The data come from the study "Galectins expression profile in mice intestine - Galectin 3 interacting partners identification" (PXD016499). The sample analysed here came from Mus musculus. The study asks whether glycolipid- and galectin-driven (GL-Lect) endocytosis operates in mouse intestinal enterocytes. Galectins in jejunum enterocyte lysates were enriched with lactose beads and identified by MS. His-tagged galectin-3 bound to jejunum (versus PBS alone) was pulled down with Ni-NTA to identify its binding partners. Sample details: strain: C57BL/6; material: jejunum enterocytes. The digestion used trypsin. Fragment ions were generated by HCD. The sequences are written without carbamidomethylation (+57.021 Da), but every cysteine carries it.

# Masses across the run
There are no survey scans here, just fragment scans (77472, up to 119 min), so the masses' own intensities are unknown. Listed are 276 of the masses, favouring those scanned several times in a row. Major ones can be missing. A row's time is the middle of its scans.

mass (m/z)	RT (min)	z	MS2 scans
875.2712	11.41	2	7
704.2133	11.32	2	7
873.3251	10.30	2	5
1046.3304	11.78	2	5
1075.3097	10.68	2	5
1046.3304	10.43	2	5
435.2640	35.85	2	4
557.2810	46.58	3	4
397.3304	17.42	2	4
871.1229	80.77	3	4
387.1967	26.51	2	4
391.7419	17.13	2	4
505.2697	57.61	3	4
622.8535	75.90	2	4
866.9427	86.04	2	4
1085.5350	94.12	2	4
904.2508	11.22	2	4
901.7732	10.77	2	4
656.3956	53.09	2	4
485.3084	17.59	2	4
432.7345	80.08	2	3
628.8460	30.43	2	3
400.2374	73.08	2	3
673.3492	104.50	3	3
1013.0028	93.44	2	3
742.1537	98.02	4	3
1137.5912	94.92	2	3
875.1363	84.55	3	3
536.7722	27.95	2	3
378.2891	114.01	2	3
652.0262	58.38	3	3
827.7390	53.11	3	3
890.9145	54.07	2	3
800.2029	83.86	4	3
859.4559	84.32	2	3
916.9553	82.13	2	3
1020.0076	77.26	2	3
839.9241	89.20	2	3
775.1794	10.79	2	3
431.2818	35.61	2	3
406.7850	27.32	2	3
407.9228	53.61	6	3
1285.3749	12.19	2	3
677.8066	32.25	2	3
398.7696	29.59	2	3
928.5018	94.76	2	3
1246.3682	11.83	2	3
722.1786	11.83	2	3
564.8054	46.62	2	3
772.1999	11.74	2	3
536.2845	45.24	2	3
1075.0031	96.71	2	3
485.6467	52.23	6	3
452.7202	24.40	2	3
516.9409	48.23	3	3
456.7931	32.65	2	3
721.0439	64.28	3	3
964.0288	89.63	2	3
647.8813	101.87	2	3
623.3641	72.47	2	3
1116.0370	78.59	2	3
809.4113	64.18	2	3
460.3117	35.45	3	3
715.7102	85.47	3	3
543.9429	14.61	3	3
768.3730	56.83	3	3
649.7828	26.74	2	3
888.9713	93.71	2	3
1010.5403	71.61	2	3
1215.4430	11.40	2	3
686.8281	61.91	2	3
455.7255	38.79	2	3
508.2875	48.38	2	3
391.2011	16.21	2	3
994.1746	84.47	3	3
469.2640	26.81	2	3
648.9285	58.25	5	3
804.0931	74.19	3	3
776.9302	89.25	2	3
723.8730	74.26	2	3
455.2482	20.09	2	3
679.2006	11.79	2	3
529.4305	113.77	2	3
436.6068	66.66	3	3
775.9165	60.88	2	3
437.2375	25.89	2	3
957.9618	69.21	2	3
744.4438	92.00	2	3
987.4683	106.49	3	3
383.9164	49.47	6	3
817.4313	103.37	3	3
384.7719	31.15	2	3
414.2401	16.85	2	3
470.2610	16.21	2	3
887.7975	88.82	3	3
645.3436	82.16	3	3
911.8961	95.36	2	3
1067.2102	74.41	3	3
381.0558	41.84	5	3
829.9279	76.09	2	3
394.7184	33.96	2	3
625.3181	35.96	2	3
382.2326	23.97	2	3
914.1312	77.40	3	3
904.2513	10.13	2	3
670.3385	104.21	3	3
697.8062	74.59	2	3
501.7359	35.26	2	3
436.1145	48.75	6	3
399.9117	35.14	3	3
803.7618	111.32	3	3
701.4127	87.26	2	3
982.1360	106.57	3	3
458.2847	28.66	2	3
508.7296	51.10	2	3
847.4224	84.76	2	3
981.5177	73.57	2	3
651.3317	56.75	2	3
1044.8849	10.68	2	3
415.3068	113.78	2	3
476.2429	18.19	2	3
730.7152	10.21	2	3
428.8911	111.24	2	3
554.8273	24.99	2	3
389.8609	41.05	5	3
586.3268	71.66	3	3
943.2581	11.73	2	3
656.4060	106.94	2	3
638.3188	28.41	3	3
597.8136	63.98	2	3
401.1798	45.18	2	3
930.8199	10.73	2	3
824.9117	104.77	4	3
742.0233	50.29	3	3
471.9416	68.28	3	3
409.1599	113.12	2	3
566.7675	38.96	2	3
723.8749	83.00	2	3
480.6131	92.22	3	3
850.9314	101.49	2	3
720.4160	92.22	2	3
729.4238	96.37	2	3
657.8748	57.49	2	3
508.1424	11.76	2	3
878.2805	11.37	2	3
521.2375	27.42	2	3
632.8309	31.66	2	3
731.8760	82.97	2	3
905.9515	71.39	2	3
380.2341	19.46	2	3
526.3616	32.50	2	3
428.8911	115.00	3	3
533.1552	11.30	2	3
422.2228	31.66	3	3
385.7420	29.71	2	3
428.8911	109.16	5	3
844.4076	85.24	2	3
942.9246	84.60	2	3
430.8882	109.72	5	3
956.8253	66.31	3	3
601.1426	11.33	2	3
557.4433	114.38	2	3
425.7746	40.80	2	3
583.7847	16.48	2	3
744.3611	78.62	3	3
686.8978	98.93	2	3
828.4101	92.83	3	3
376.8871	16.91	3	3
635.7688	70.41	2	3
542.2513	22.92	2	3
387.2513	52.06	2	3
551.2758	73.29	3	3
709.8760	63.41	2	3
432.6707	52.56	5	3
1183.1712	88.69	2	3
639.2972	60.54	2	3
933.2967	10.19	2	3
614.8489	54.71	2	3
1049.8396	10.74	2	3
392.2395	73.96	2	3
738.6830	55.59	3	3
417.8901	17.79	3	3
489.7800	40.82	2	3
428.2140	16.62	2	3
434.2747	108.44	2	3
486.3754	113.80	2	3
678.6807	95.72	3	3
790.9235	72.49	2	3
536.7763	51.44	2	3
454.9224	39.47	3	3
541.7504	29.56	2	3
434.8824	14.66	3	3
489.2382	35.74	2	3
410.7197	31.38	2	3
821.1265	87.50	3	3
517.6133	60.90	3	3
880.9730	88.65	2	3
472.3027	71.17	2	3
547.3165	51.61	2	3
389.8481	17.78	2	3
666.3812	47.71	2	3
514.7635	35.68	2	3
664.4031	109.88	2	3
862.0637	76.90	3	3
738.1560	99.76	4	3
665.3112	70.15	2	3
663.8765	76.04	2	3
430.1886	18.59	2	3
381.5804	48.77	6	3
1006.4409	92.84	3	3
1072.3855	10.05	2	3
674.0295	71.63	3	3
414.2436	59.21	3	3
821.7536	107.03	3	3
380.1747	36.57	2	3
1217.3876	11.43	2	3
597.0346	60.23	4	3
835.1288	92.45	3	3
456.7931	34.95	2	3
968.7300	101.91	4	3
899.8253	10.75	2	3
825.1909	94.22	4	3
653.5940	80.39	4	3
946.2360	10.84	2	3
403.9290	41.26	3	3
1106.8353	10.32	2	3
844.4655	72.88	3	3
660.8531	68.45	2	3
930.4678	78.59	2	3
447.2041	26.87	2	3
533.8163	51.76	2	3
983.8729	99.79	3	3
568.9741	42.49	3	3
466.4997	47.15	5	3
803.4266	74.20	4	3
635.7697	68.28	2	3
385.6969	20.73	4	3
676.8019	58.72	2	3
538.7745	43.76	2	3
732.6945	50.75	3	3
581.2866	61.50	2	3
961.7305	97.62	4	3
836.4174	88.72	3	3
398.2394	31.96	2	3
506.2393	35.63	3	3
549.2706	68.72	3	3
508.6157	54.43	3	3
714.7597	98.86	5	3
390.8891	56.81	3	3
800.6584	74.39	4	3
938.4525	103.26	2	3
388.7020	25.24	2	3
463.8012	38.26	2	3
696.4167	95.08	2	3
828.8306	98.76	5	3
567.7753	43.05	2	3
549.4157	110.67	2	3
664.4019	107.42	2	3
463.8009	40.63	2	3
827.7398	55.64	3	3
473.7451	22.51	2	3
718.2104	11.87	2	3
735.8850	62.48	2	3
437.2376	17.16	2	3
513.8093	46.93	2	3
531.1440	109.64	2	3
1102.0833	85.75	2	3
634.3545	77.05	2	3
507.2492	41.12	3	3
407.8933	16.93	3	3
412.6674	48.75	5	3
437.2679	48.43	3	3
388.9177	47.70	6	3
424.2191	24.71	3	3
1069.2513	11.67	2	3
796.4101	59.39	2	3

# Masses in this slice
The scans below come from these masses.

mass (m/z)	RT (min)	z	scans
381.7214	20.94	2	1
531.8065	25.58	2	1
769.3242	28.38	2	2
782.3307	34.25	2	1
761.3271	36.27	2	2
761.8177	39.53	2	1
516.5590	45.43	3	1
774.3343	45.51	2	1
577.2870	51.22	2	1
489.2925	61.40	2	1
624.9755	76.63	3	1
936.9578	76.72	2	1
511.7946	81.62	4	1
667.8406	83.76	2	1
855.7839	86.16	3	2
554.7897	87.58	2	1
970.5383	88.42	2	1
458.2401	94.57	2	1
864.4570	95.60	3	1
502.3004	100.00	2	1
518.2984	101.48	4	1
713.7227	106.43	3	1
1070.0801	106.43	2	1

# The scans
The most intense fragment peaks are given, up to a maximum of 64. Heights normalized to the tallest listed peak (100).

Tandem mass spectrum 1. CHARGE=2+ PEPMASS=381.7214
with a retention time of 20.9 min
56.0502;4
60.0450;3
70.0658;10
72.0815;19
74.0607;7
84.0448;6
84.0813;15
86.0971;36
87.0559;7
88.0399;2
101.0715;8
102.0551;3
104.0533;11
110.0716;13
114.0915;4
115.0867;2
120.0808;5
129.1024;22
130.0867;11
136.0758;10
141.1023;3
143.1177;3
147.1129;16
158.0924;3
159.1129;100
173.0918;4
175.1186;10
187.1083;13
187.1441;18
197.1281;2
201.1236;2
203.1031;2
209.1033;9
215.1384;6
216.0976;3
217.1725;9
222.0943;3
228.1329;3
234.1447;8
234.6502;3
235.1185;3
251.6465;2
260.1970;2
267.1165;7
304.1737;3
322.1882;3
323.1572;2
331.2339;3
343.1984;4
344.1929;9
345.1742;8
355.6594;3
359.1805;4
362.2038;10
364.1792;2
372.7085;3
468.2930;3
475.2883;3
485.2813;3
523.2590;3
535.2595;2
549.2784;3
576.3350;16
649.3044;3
Fragment assignments: y1 = 147.11; y2 = 234.14; y3 = 362.20; y4 = 475.29; y5 = 576.34; b2 = 187.11; y1-H2O = 129.10; y1-NH3 = 130.09; y3-H2O = 344.19; y3-NH3 = 345.17; a1 = 60.05; a2 = 159.11; int(TI-CO) = 187.14; int(TI-H2O) = 197.13; int(VT) = 201.12; int(TI) = 215.14; int(QS) = 216.10; int(TIQ) = 343.20; imm(V) = 72.08; imm(T) = 74.06; imm(Q-NH3) = 84.04; imm(K-NH3) = 84.08; imm(L/I) = 86.10; imm(Q) = 101.07
Best candidate: SVTIQSK (probable, 95%)

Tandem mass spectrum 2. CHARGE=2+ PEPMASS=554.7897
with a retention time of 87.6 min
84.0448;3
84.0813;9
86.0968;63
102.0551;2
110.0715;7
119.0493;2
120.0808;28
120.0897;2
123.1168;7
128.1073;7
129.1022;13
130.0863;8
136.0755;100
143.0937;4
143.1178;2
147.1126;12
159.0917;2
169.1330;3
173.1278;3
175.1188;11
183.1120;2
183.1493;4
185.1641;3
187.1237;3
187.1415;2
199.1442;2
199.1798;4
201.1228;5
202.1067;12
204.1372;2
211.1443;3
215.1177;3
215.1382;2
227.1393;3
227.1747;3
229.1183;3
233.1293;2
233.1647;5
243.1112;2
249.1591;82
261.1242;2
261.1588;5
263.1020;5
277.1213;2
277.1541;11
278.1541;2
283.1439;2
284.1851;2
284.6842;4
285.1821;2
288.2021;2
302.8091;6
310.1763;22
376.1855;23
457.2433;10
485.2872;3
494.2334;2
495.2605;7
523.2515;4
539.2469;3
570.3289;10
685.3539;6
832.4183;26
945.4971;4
Fragment assignments: y1 = 147.11; y2 = 310.18; y3 = 457.24; y4 = 570.33; y5 = 685.35; y6 = 832.42; y7 = 945.50; b2 = 277.15; b4 = 539.25; y1-H2O = 129.10; y1-NH3 = 130.09; a2 = 249.16; int(DL-CO) = 201.12; int(DL) = 229.12; int(IF-CO) = 233.16; int(IF) = 261.16; int(FD) = 263.10; int(IFD) = 376.19; int(FDLF) = 523.25; imm(K-NH3) = 84.08; imm(L/I) = 86.10; imm(F) = 120.08; imm(Y) = 136.08
Best candidate: YIFDLFYK (secure, 99%)

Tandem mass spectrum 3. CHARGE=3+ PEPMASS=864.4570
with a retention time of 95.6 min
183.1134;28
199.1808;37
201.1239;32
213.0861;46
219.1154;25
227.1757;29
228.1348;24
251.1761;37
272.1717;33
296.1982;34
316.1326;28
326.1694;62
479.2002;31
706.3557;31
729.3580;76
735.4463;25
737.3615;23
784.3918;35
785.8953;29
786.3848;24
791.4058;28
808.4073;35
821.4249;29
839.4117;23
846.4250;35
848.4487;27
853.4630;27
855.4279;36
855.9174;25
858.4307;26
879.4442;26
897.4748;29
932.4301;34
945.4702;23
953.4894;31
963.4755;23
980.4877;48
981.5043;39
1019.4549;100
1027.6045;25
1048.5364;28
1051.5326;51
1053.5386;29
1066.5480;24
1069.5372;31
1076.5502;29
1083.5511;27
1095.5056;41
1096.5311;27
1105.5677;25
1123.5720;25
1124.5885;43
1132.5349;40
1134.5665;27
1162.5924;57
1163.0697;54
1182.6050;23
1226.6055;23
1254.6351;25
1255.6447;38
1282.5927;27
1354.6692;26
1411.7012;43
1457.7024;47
Fragment assignments: y6 = 784.39; y7 = 897.47; y9 = 1124.59; y17++ = 1069.54; y19++ = 1162.59; b10 = 1226.61; b13++ = 791.41; y7-H2O = 879.44; b2-NH3 = 251.18; b3-H2O++ = 183.11
Best candidate: [Delta:H(2)C(2)]-IKDAFERNPELQNLLLDDFFK (outside chance, 35%)

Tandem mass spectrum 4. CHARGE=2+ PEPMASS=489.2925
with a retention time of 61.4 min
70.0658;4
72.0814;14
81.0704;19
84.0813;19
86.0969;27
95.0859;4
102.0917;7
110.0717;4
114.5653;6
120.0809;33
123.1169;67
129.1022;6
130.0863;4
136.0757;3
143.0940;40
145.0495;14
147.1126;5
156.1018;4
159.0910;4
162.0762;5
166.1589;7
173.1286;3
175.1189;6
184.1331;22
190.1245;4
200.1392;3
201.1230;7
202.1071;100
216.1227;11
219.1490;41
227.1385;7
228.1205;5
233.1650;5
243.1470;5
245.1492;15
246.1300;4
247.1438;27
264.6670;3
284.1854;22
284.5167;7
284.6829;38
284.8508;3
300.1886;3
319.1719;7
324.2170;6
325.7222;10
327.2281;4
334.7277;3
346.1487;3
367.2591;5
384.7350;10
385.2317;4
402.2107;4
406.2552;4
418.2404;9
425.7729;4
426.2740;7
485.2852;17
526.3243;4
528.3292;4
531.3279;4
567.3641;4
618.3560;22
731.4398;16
Fragment assignments: y1 = 175.12; y3 = 319.17; y4 = 418.24; y5 = 531.33; y6 = 618.36; y7 = 731.44; b2 = 247.14; a2 = 219.15; int(SLV) = 300.19; imm(V) = 72.08; imm(L/I) = 86.10; imm(F) = 120.08
Best candidate: VFISLVGSR (secure, 99%)

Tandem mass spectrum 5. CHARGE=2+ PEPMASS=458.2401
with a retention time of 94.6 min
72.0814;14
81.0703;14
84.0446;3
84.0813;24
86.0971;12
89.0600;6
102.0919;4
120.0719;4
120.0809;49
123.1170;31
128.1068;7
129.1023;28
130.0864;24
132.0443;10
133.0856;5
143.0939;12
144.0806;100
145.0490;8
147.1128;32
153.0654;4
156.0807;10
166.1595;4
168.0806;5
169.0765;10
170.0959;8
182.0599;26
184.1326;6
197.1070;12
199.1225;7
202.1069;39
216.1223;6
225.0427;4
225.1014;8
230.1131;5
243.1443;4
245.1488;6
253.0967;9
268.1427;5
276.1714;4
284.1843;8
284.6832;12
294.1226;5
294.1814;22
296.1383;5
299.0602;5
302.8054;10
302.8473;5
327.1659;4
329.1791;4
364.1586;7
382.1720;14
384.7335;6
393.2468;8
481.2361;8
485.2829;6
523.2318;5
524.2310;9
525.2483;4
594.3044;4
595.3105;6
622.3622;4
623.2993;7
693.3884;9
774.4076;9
Fragment assignments: no assignments
Best candidate: unassigned

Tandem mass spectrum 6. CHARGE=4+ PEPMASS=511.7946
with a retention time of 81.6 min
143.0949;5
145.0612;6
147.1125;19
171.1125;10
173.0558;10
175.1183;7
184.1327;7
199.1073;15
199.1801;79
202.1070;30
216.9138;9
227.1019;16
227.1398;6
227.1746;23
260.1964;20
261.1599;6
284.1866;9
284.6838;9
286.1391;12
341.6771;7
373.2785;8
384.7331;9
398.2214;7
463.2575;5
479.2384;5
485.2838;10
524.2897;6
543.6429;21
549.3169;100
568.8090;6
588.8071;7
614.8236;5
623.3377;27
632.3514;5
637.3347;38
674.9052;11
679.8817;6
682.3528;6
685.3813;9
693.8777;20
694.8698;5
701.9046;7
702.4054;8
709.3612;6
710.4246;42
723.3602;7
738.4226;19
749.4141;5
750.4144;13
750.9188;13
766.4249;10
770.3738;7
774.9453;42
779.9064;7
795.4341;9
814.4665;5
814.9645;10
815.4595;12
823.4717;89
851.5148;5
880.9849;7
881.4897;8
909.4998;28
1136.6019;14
Fragment assignments: y1 = 147.11; y2 = 260.20; y3 = 373.28; y6 = 738.42; y7 = 851.51; y11++ = 674.91; y12++ = 710.42; y13++ = 774.95; y14++ = 823.47; y14+++ = 549.32; y15++ = 880.98; y16++ = 909.50; b2 = 227.17; y12-NH3++ = 701.90; y13-NH3++ = 766.42; y14-H2O++ = 814.47; y14-NH3++ = 814.96; a2 = 199.18; int(GD-CO) = 145.06; int(LG) = 171.11; int(GD) = 173.06; int(PE-CO) = 199.11; int(PE) = 227.10; int(LGD) = 286.14; int(LNNH) = 479.24; int(PEALRD) = 682.35; y12-NH3++ iso1 = 702.41; y14-NH3++ iso1 = 815.46; y15++ iso1 = 881.49
Best candidate: ILGDPEALRDLLNNHILK (secure, 99%)

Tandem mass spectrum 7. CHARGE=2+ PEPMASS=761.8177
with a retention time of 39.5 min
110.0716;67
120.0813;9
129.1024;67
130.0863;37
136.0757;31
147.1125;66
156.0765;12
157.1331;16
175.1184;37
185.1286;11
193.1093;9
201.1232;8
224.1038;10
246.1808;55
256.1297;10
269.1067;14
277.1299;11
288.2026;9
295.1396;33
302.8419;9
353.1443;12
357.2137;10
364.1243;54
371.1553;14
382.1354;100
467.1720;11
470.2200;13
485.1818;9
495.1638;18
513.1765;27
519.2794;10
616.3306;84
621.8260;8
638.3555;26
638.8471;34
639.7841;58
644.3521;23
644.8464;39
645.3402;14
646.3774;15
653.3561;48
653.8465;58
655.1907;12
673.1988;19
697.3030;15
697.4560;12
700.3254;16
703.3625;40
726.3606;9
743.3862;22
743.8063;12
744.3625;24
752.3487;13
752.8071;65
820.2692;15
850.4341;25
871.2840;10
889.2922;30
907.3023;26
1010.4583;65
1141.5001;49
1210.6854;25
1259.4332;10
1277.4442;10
Fragment assignments: y1 = 147.11; y2 = 246.18; y5 = 519.28; y6 = 616.33; y7 = 703.36; y8 = 850.43; y9 = 1010.46; y10 = 1141.50; y11++ = 639.78; y12++ = 697.30; b3 = 382.14; b4 = 513.18; b5 = 673.20; b6 = 820.27; b7 = 907.30; b11 = 1277.44; y1-H2O = 129.10; y1-NH3 = 130.09; y3-H2O = 357.21; b3-H2O = 364.12; b4-H2O = 495.16; b5-H2O = 655.19; b7-H2O = 889.29; b11-H2O = 1259.43; a4 = 485.18; prec-H2O++ = 752.81; int(HM) = 269.11; int(PGSE) = 371.16; imm(H) = 110.07; imm(F) = 120.08
Best candidate: EN[Deamidated]HMCFSPGSEVK (secure, 99%)

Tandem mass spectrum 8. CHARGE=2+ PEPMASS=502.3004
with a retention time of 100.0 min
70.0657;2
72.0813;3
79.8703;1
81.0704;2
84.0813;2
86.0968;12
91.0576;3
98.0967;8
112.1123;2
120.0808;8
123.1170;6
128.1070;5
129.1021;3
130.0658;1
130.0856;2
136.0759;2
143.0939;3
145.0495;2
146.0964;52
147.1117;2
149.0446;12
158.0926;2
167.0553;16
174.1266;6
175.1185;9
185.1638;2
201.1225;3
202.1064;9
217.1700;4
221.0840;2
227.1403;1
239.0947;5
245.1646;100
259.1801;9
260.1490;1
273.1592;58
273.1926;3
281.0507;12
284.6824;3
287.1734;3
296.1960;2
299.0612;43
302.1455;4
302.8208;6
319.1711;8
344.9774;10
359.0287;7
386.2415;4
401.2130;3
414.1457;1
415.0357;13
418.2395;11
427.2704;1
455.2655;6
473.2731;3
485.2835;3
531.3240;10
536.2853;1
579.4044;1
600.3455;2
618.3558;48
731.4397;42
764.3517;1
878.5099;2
Against scan 4, this peptide measures about 26.02 Da heavier. Shared peaks include scan 4's y1, y3, y4, y5, y6 and y7. Shifted by that mass: scan 4's b2 to 273.16.
Fragment assignments: y1 = 175.12; y3 = 319.17; y4 = 418.24; y5 = 531.32; y6 = 618.36; y7 = 731.44; y8 = 878.51; b2 = 273.16; b3 = 386.24; b4 = 473.27; y1-NH3 = 158.09; y3-NH3 = 302.15; y4-NH3 = 401.21; y6-H2O = 600.35; b4-H2O = 455.27; a1 = 98.10; a2 = 245.16; int(IS) = 201.12; imm(V) = 72.08; imm(L/I) = 86.10; imm(F) = 120.08
Best candidate: [Delta:H(2)C(2)]-VFISLVGSR (probable, 85%)

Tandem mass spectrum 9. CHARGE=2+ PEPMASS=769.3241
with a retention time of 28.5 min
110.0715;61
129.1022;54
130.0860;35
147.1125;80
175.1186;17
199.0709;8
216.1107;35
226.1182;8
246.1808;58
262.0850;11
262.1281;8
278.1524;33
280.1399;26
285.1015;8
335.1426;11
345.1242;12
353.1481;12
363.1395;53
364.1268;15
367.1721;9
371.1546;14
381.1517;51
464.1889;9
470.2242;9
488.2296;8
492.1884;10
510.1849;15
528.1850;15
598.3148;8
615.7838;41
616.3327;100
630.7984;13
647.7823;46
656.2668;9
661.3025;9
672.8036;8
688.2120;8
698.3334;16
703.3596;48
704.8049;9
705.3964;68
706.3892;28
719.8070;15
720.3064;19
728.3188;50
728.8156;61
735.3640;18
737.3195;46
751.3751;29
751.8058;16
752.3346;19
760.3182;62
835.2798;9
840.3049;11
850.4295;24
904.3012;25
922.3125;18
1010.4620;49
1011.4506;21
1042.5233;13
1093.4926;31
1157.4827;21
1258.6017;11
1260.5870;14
Compared with scan 7, this peptide measures about 15.01 Da heavier. The peaks in common include scan 7's y1, y2, y6, y7, y8 and y9. Moved by the same mass, divided by the ion's charge: that scan's b4 to 528.19, b5 to 688.21, b6 to 835.28, b7 to 922.31, y12++ to 704.80.
Fragment assignments: y1 = 147.11; y2 = 246.18; y6 = 616.33; y7 = 703.36; y8 = 850.43; y9 = 1010.46; y10 = 1157.48; y11++ = 647.78; y12++ = 704.80; b3 = 381.15; b4 = 528.19; b5 = 688.21; b6 = 835.28; b7 = 922.31; b8++ = 510.18; y1-H2O = 129.10; y1-NH3 = 130.09; y6-H2O = 598.31; y10-CH4SO = 1093.49; y11-CH4SO++ = 615.78; y12-CH4SO++ = 672.80; b3-H2O = 363.14; b3-NH3 = 364.13; b4-CH4SO = 464.19; b7-H2O = 904.30; prec-CH4SO++ = 737.32; prec-H2O++ = 760.32; int(HM[Oxidation]) = 285.10; int(PGSE) = 371.15; int(PGSEV) = 470.22; int(CFSP) = 492.19; imm(H) = 110.07
Best candidate: ENHM[Oxidation]CFSPGSEVK (secure, 99%)
Likely co-fragmented peptide: AAHSEGHITAGLDMK/2 at m/z 769.37, with y2 = 278.15; b3 = 280.14; b4 = 367.17; y7 = 735.36; y12 = 1258.60; b13 = 1260.59

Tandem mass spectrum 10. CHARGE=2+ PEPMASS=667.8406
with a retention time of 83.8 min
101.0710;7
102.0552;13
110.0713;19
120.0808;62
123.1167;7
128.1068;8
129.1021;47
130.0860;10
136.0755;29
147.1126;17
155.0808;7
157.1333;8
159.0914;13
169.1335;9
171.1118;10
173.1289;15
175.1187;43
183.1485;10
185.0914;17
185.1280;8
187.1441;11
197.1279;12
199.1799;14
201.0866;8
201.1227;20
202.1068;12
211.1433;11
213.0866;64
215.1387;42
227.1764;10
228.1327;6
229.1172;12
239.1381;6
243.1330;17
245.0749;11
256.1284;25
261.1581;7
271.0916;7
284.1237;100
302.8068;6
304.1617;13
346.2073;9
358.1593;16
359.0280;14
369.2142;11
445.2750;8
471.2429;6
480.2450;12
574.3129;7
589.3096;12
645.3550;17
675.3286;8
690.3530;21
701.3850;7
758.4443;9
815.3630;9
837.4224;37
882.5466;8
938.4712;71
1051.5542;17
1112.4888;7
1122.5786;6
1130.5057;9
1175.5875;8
Fragment assignments: y1 = 175.12; y2 = 304.16; y4 = 589.31; y5 = 690.35; y6 = 837.42; y7 = 938.47; y8 = 1051.55; b2 = 213.09; b3 = 284.12; b5-H2O = 480.25; a2 = 185.09; a3 = 256.13; int(AI-CO) = 157.13; int(AI) = 185.13; int(IT-CO) = 187.14; int(IT-H2O) = 197.13; int(VE-CO) = 201.12; int(IT) = 215.14; int(VE) = 229.12; imm(E) = 102.06; imm(F) = 120.08; imm(W) = 159.09
Best candidate: [Delta:H(2)C(2)]-EGAITFTWVER (probable, 90%)

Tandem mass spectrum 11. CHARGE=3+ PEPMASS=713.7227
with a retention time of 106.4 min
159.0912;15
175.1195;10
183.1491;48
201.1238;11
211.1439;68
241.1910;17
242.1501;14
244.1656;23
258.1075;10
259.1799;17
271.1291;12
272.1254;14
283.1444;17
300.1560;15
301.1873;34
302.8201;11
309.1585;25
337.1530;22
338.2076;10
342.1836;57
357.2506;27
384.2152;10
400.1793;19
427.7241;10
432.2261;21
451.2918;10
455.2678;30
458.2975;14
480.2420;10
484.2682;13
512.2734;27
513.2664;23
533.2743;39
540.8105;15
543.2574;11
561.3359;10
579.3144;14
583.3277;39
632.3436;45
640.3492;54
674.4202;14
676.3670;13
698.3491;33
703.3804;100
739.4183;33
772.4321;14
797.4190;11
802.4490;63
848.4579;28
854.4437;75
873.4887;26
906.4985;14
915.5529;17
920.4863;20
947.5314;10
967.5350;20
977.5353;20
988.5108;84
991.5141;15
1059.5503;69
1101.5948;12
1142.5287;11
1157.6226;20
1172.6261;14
Fragment assignments: y4 = 512.27; y6 = 739.42; b9 = 1101.59; b5-H2O++ = 283.14; b17-NH3++ = 988.51
Best candidate: AVQHFYNIKLEGKVPMHK (uncertain, 60%)

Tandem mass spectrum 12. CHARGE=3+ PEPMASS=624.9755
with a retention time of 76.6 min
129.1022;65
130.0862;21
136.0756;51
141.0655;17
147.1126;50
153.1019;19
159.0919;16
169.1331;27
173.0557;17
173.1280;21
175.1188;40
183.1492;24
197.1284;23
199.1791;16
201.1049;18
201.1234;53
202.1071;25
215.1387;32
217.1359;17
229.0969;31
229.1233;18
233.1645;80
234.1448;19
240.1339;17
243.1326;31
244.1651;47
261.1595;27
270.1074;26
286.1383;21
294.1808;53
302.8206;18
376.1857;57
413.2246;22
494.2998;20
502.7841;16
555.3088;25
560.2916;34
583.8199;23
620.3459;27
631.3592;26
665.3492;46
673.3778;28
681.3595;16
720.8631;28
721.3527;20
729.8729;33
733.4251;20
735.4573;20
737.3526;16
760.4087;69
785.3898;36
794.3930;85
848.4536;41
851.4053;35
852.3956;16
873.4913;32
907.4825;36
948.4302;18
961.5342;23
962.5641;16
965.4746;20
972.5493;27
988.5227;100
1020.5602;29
Fragment assignments: y1 = 147.11; y2 = 294.18; y3++ = 197.13; y4 = 494.30; y5 = 631.36; y8 = 972.55; y9++ = 555.31; y10++ = 583.82; y11++ = 665.35; y12++ = 729.87; y13++ = 794.39; b2 = 173.06; b3 = 286.14; y1-H2O = 129.10; y1-NH3 = 130.09; y12-H2O++ = 720.86; y12-NH3++ = 721.35; y13-H2O++ = 785.39; imm(Y) = 136.08
Best candidate: GDLEEYGHDLLHTVFK (secure, 99%)

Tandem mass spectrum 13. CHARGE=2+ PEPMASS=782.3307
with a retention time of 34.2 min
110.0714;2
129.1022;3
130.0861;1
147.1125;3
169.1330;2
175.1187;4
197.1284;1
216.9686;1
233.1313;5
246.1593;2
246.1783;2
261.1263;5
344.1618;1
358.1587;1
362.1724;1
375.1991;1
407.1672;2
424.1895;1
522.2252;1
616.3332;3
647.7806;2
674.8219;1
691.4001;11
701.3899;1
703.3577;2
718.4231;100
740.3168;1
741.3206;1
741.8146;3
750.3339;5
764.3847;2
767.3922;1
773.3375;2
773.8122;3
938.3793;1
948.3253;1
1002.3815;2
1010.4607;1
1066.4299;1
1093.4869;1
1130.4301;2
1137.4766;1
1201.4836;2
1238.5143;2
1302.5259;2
Fragment assignments: y1 = 147.11; y2 = 246.18; y6 = 616.33; y7 = 703.36; y9 = 1010.46; y11++ = 647.78; b3 = 407.17; b7 = 948.33; y1-H2O = 129.10; y1-NH3 = 130.09; prec-CH4SO++ = 750.33; prec-H2O++ = 773.34; prec-NH3++ = 773.81; imm(H) = 110.07
Best candidate: [Delta:H(2)C(2)]-ENHM[Oxidation]CFSPGSEVK (outside chance, 35%)

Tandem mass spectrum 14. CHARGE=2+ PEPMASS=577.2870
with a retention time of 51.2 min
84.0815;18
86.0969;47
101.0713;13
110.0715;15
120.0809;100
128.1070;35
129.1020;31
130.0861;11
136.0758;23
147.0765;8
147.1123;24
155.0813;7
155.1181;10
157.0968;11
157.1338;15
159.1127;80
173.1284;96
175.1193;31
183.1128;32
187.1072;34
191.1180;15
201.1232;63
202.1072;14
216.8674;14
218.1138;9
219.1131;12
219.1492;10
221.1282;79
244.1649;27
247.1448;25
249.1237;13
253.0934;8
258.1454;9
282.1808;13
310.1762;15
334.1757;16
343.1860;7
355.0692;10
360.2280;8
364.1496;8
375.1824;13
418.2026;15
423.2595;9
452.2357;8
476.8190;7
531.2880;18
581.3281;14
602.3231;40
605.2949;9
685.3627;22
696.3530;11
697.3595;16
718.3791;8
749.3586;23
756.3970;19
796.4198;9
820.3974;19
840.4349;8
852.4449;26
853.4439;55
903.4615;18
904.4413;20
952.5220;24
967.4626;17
Fragment assignments: y1 = 175.12; y3 = 418.20; y4 = 531.29; y5 = 602.32; y6 = 749.36; y6++ = 375.18; y7 = 820.40; y8 = 967.46; b2 = 187.11; b3 = 334.18; y6-CH4SO = 685.36; y6-CH4SO++ = 343.19; y7-CH4SO = 756.40; y8-CH4SO = 903.46; a2 = 159.11; imm(L/I) = 86.10; imm(Q) = 101.07; imm(F) = 120.08
Best candidate: SVFAM[Oxidation]ALQDR (secure, 99%)

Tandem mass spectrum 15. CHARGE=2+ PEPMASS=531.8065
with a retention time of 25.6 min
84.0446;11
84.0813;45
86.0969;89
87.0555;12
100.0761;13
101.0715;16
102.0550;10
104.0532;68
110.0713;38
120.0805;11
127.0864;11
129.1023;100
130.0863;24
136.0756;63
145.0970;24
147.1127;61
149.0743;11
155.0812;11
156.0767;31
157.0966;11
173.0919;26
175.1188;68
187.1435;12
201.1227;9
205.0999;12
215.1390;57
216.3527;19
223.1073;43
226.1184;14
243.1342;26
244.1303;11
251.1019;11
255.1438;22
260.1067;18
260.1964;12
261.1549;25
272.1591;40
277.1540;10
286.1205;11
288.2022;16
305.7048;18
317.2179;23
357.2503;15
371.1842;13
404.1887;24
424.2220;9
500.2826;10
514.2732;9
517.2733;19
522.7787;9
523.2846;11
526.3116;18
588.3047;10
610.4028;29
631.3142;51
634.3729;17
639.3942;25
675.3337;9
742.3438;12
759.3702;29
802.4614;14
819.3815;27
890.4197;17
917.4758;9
Fragment assignments: y1 = 147.11; y2 = 261.15; y3 = 424.22; b5 = 526.31; b6 = 639.39; b7 = 802.46; y1-H2O = 129.10; y1-NH3 = 130.09; y2-NH3 = 244.13; b5-NH3++ = 255.14; prec-NH3++ = 523.28; imm(K-NH3) = 84.08; imm(L/I) = 86.10; imm(N) = 87.06; imm(Y) = 136.08
Best candidate: RIAANIYNK (secure, 98%)
Likely co-fragmented peptide: ATMQNLNDR/2 at m/z 531.75, with b2 = 173.09; y1 = 175.12; y3 = 404.19; y4 = 517.27; y5 = 631.31; y7 = 890.42

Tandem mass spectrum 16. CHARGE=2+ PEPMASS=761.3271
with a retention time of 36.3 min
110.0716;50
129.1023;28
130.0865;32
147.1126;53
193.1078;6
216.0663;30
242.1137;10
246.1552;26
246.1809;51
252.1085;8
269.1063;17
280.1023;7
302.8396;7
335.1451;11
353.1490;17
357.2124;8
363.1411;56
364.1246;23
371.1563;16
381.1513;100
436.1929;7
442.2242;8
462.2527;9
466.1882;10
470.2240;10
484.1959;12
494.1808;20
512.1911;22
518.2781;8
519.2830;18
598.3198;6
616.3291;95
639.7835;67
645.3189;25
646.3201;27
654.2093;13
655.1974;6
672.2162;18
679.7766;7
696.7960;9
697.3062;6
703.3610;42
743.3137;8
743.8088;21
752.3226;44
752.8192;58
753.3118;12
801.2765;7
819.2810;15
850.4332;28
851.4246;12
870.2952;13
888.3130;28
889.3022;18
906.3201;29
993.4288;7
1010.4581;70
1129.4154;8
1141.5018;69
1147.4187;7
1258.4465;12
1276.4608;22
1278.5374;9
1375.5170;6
Relative to scan 7, this peptide measures about 0.98 Da lighter. Shared peaks include scan 7's y2, y5, y6, y7, y8, y9, y10 and y11++. Shifted by that mass: scan 7's b3 to 381.15, b4 to 512.19, b5 to 672.22, b6 to 819.28, b7 to 906.32.
Fragment assignments: y1 = 147.11; y2 = 246.18; y4 = 462.25; y5 = 519.28; y6 = 616.33; y7 = 703.36; y8 = 850.43; y9 = 1010.46; y10 = 1141.50; y11 = 1278.54; y11++ = 639.78; y12++ = 696.80; b3 = 381.15; b4 = 512.19; b5 = 672.22; b6 = 819.28; b7 = 906.32; b10 = 1147.42; b11 = 1276.46; b12 = 1375.52; y1-H2O = 129.10; y1-NH3 = 130.09; y3-H2O = 357.21; y6-H2O = 598.32; y9-NH3 = 993.43; b3-H2O = 363.14; b3-NH3 = 364.12; b4-H2O = 494.18; b5-H2O = 654.21; b5-NH3 = 655.20; b6-H2O = 801.28; b7-H2O = 888.31; b7-NH3 = 889.30; b10-H2O = 1129.42; b11-H2O = 1258.45; a4 = 484.20; prec-H2O++ = 752.32; prec-NH3++ = 752.82; int(SPG) = 242.11; int(NH) = 252.11; int(HM) = 269.11; int(PGSE) = 371.16; int(PGSEV) = 470.22; imm(H) = 110.07
Best candidate: ENHMCFSPGSEVK (secure, 99%)

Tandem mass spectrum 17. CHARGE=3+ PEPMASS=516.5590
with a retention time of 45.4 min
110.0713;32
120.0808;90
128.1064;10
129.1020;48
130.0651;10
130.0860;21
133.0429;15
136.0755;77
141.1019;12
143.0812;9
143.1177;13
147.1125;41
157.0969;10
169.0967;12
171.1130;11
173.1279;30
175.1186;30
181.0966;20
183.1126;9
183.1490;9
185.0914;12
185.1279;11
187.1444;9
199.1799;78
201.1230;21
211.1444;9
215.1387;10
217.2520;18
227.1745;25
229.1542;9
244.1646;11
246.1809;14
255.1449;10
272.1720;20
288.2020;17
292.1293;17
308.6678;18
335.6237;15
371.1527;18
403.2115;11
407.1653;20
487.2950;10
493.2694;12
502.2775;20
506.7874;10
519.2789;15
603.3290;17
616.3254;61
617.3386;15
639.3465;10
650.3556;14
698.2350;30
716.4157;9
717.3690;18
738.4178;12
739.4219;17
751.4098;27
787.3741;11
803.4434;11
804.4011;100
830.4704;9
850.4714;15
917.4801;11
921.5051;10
Relative to scan 16, the neutral mass is about 26.02 Da heavier. The peaks in common include that scan's y1, y2, y5 and y6. Moved by the same mass: scan 16's b3 to 407.17, b5 to 698.24.
Fragment assignments: y1 = 147.11; y2 = 246.18; y5 = 519.28; y6 = 616.33; y6++ = 308.67; b3 = 407.17; b5 = 698.24; y1-H2O = 129.10; y1-NH3 = 130.09; y2-NH3 = 229.15; int(PGSE) = 371.15; imm(H) = 110.07; imm(F) = 120.08; imm(C(cam)) = 133.04
Best candidate: [Delta:H(2)C(2)]-ENHMCFSPGSEVK (probable, 85%)

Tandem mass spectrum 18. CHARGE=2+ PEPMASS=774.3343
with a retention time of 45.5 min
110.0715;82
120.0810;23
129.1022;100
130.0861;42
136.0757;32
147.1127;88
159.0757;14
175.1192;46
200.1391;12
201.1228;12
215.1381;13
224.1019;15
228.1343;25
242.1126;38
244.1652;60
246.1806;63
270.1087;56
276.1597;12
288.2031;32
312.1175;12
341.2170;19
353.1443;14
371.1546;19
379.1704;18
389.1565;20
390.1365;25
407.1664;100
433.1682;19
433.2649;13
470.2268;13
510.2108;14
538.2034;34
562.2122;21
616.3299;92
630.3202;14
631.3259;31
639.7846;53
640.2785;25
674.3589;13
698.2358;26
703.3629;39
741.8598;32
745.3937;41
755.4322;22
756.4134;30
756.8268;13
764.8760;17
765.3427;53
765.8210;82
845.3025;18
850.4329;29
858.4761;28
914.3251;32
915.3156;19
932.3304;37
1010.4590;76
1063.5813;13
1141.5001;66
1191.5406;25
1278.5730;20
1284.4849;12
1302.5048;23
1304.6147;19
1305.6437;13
Same neutral mass as scan 17, at another charge and at about the same time. Recurring here: that scan's b3, b5, y1, y2 and y6.
Fragment assignments: y1 = 147.11; y2 = 246.18; y6 = 616.33; y7 = 703.36; y8 = 850.43; y9 = 1010.46; y10 = 1141.50; y11 = 1278.57; y11++ = 639.78; b2 = 270.11; b3 = 407.17; b4 = 538.20; b5 = 698.24; b6 = 845.30; b7 = 932.33; y1-H2O = 129.10; y1-NH3 = 130.09; b3-H2O = 389.16; b3-NH3 = 390.14; b7-H2O = 914.33; b7-NH3 = 915.32; b11-H2O = 1284.48; a2 = 242.11; a3 = 379.17; a4 = 510.21; prec-NH3++ = 765.82; int(PGSE) = 371.15; int(PGSEV) = 470.23; imm(H) = 110.07; imm(F) = 120.08
Best candidate: [Delta:H(2)C(2)]-ENHMCFSPGSEVK (favoured, 80%)

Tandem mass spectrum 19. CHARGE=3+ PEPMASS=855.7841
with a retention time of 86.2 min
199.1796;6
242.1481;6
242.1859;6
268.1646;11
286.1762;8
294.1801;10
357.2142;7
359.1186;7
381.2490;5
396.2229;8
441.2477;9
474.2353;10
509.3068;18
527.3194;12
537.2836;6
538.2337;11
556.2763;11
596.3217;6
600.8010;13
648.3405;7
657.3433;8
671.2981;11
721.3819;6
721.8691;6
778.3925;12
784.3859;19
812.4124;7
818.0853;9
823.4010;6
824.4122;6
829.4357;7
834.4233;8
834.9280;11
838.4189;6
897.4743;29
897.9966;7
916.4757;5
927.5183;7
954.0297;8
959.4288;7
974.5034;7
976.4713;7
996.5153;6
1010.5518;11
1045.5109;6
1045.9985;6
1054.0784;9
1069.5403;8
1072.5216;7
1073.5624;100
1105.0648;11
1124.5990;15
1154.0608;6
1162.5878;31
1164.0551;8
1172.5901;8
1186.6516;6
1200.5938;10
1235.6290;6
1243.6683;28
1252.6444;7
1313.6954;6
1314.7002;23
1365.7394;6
Fragment assignments: y2 = 294.18; y3 = 441.25; y4 = 556.28; y5 = 671.30; y6 = 784.39; y7 = 897.47; y8 = 1010.55; y9 = 1124.60; y10 = 1252.64; y11 = 1365.74; y17++ = 1069.54; y18++ = 1105.06; y19++ = 1162.59; y20+++ = 818.09; b2 = 242.19; b3 = 357.21; b8 = 974.50; b10 = 1200.59; b10++ = 600.80; b11 = 1313.70; b11++ = 657.34; b12++ = 721.38; b13++ = 778.39; b14++ = 834.93; y10-NH3 = 1235.63; y19-NH3++ = 1154.06; b11-H2O++ = 648.34; b17-H2O++ = 996.52; int(LQ) = 242.15
Best candidate: IKDAFERNPELQNLLLDDFFK (secure, 99%)

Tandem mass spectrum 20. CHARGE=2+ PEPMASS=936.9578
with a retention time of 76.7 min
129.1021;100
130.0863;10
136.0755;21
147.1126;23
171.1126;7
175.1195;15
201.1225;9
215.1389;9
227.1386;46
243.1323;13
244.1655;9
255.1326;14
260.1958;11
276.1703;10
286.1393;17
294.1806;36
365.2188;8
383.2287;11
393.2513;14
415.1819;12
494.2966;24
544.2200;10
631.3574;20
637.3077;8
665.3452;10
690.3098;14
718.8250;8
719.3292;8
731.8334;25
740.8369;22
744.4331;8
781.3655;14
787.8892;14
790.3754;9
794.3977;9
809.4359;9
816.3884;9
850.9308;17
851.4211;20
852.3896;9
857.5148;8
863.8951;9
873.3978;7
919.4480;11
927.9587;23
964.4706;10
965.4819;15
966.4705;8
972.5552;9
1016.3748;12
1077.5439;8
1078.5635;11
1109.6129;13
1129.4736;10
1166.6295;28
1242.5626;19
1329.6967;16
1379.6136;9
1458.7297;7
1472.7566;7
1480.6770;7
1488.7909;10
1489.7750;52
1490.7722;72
Same neutral mass as scan 12, in a different charge state and at about the same time. Recurring here: scan 12's b3, y1, y2, y4, y5, y8, y11++ and y13++.
Fragment assignments: y1 = 147.11; y2 = 294.18; y3 = 393.25; y4 = 494.30; y5 = 631.36; y6 = 744.43; y7 = 857.51; y8 = 972.56; y9 = 1109.61; y10 = 1166.63; y11 = 1329.70; y11++ = 665.35; y12 = 1458.73; y13++ = 794.40; y14++ = 850.93; b3 = 286.14; b4 = 415.18; b5 = 544.22; b10 = 1129.47; b11 = 1242.56; b12 = 1379.61; b12++ = 690.31; b13 = 1480.68; b13++ = 740.84; b14++ = 790.38; b15++ = 863.90; y1-H2O = 129.10; y1-NH3 = 130.09; y2-H2O = 276.17; b13-H2O++ = 731.83; b14-H2O++ = 781.37; prec-H2O++ = 927.96; int(TV) = 201.12; int(LE-CO) = 215.14; int(LE) = 243.13; imm(Y) = 136.08
Best candidate: GDLEEYGHDLLHTVFK (secure, 99%)

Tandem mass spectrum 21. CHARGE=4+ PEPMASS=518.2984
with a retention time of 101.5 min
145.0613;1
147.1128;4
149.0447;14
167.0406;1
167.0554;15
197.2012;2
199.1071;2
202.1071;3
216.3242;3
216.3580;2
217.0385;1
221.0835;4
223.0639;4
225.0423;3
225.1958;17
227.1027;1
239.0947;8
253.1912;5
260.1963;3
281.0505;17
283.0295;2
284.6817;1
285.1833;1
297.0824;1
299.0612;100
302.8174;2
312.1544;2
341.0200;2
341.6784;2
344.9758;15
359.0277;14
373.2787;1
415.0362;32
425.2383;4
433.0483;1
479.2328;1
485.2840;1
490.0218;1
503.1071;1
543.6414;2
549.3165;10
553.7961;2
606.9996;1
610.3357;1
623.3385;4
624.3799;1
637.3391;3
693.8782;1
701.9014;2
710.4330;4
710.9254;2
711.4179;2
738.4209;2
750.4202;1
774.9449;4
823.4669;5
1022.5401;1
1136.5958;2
Compared with scan 6, the neutral mass is about 26.02 Da heavier. Shared peaks include that scan's y1, y2, y3, y6, y12++, y13++, y14++ and y14+++. Shifted by that mass: scan 6's b2 to 253.19.
Fragment assignments: y1 = 147.11; y2 = 260.20; y3 = 373.28; y5 = 624.38; y6 = 738.42; y12++ = 710.43; y13++ = 774.94; y14++ = 823.47; y14+++ = 549.32; b2 = 253.19; b4 = 425.24; b10++ = 553.80; b11++ = 610.34; y12-NH3++ = 701.90; a2 = 225.20
Best candidate: [Delta:H(2)C(2)]-ILGDPEALRDLLNNHILK (favoured, 80%)

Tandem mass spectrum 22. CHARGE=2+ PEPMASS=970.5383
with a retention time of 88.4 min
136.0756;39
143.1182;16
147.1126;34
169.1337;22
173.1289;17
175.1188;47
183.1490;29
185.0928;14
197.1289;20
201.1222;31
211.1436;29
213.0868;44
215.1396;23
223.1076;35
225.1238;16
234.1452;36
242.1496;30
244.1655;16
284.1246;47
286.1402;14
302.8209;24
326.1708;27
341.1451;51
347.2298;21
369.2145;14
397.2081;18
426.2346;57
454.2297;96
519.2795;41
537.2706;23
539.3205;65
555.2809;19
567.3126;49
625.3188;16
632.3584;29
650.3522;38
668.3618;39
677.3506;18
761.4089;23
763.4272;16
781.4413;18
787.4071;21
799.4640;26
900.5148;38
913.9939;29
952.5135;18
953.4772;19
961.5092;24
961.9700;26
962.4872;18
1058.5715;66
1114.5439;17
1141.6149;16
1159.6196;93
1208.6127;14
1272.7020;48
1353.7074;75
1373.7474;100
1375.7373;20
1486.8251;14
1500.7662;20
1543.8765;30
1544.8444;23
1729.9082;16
Fragment assignments: y1 = 147.11; y2 = 234.15; y3 = 347.23; y5 = 519.28; y6 = 632.36; y7 = 761.41; y10 = 1058.57; y11 = 1159.62; y12 = 1272.70; y13 = 1373.75; y14 = 1486.83; y15 = 1543.88; y17 = 1729.91; y18++ = 913.99; b2 = 211.14; b3 = 326.17; b4 = 397.21; b5 = 454.23; b6 = 567.31; b7 = 668.36; b8 = 781.44; y11-H2O = 1141.61; b7-H2O = 650.35; b8-H2O = 763.43; a2 = 183.15; a4 = 369.21; a5 = 426.23; a6 = 539.32; int(IS-CO) = 173.13; int(SP) = 185.09; int(IT-H2O) = 197.13; int(IS) = 201.12; int(PD) = 213.09; int(IT) = 215.14; int(AGI) = 242.15; int(PDA) = 284.12; int(TSP) = 286.14; int(PDAG) = 341.15; int(PDAGIT) = 555.28; int(PIELGD) = 625.32
Best candidate: IPDAGITLTSPIELGDISK (probable, 90%)

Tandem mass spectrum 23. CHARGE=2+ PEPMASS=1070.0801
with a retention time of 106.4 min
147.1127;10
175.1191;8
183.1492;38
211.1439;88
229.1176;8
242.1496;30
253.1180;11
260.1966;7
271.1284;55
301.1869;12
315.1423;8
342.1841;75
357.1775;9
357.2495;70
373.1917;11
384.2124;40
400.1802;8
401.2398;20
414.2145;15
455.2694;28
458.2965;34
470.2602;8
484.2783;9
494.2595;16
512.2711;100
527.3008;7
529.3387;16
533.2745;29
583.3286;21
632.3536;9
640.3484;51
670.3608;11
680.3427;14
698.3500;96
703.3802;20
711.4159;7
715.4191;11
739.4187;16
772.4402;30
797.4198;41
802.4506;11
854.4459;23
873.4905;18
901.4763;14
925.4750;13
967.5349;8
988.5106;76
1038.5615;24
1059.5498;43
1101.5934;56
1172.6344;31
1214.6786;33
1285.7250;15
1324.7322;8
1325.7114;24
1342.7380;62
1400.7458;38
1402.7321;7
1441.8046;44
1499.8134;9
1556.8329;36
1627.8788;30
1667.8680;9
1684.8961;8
Fragment assignments: y1 = 147.11; y4 = 512.27; y6 = 739.42; y8 = 925.48; y9 = 1038.56; y13 = 1556.83; b9 = 1101.59; b10 = 1214.68; b12 = 1400.75; b14 = 1627.88; b11-H2O = 1325.71; b15-NH3++ = 854.45; b17-NH3++ = 988.51
Best candidate: AVQHFYNIKLEGKVPMHK (probable, 90%)

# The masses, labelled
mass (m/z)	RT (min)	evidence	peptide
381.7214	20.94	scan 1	SVTIQSK
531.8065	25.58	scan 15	RIAANIYNK
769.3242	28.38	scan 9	ENHM[Oxidation]CFSPGSEVK
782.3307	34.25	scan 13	[Delta:H(2)C(2)]-ENHM[Oxidation]CFSPGSEVK (only a guess)
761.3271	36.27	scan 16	ENHMCFSPGSEVK
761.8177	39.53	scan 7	EN[Deamidated]HMCFSPGSEVK
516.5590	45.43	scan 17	[Delta:H(2)C(2)]-ENHMCFSPGSEVK
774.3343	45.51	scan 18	[Delta:H(2)C(2)]-ENHMCFSPGSEVK (uncertain)
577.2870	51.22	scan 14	SVFAM[Oxidation]ALQDR
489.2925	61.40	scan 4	VFISLVGSR
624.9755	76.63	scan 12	GDLEEYGHDLLHTVFK
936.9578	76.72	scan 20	GDLEEYGHDLLHTVFK
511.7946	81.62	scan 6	ILGDPEALRDLLNNHILK
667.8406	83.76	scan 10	[Delta:H(2)C(2)]-EGAITFTWVER
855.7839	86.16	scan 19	IKDAFERNPELQNLLLDDFFK
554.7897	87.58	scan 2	YIFDLFYK
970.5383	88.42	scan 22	IPDAGITLTSPIELGDISK
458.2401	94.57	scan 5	unknown
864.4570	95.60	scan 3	[Delta:H(2)C(2)]-IKDAFERNPELQNLLLDDFFK (only a guess)
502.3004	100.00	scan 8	[Delta:H(2)C(2)]-VFISLVGSR
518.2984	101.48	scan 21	[Delta:H(2)C(2)]-ILGDPEALRDLLNNHILK (uncertain)
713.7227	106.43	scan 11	AVQHFYNIKLEGKVPMHK (uncertain)
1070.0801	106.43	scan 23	AVQHFYNIKLEGKVPMHK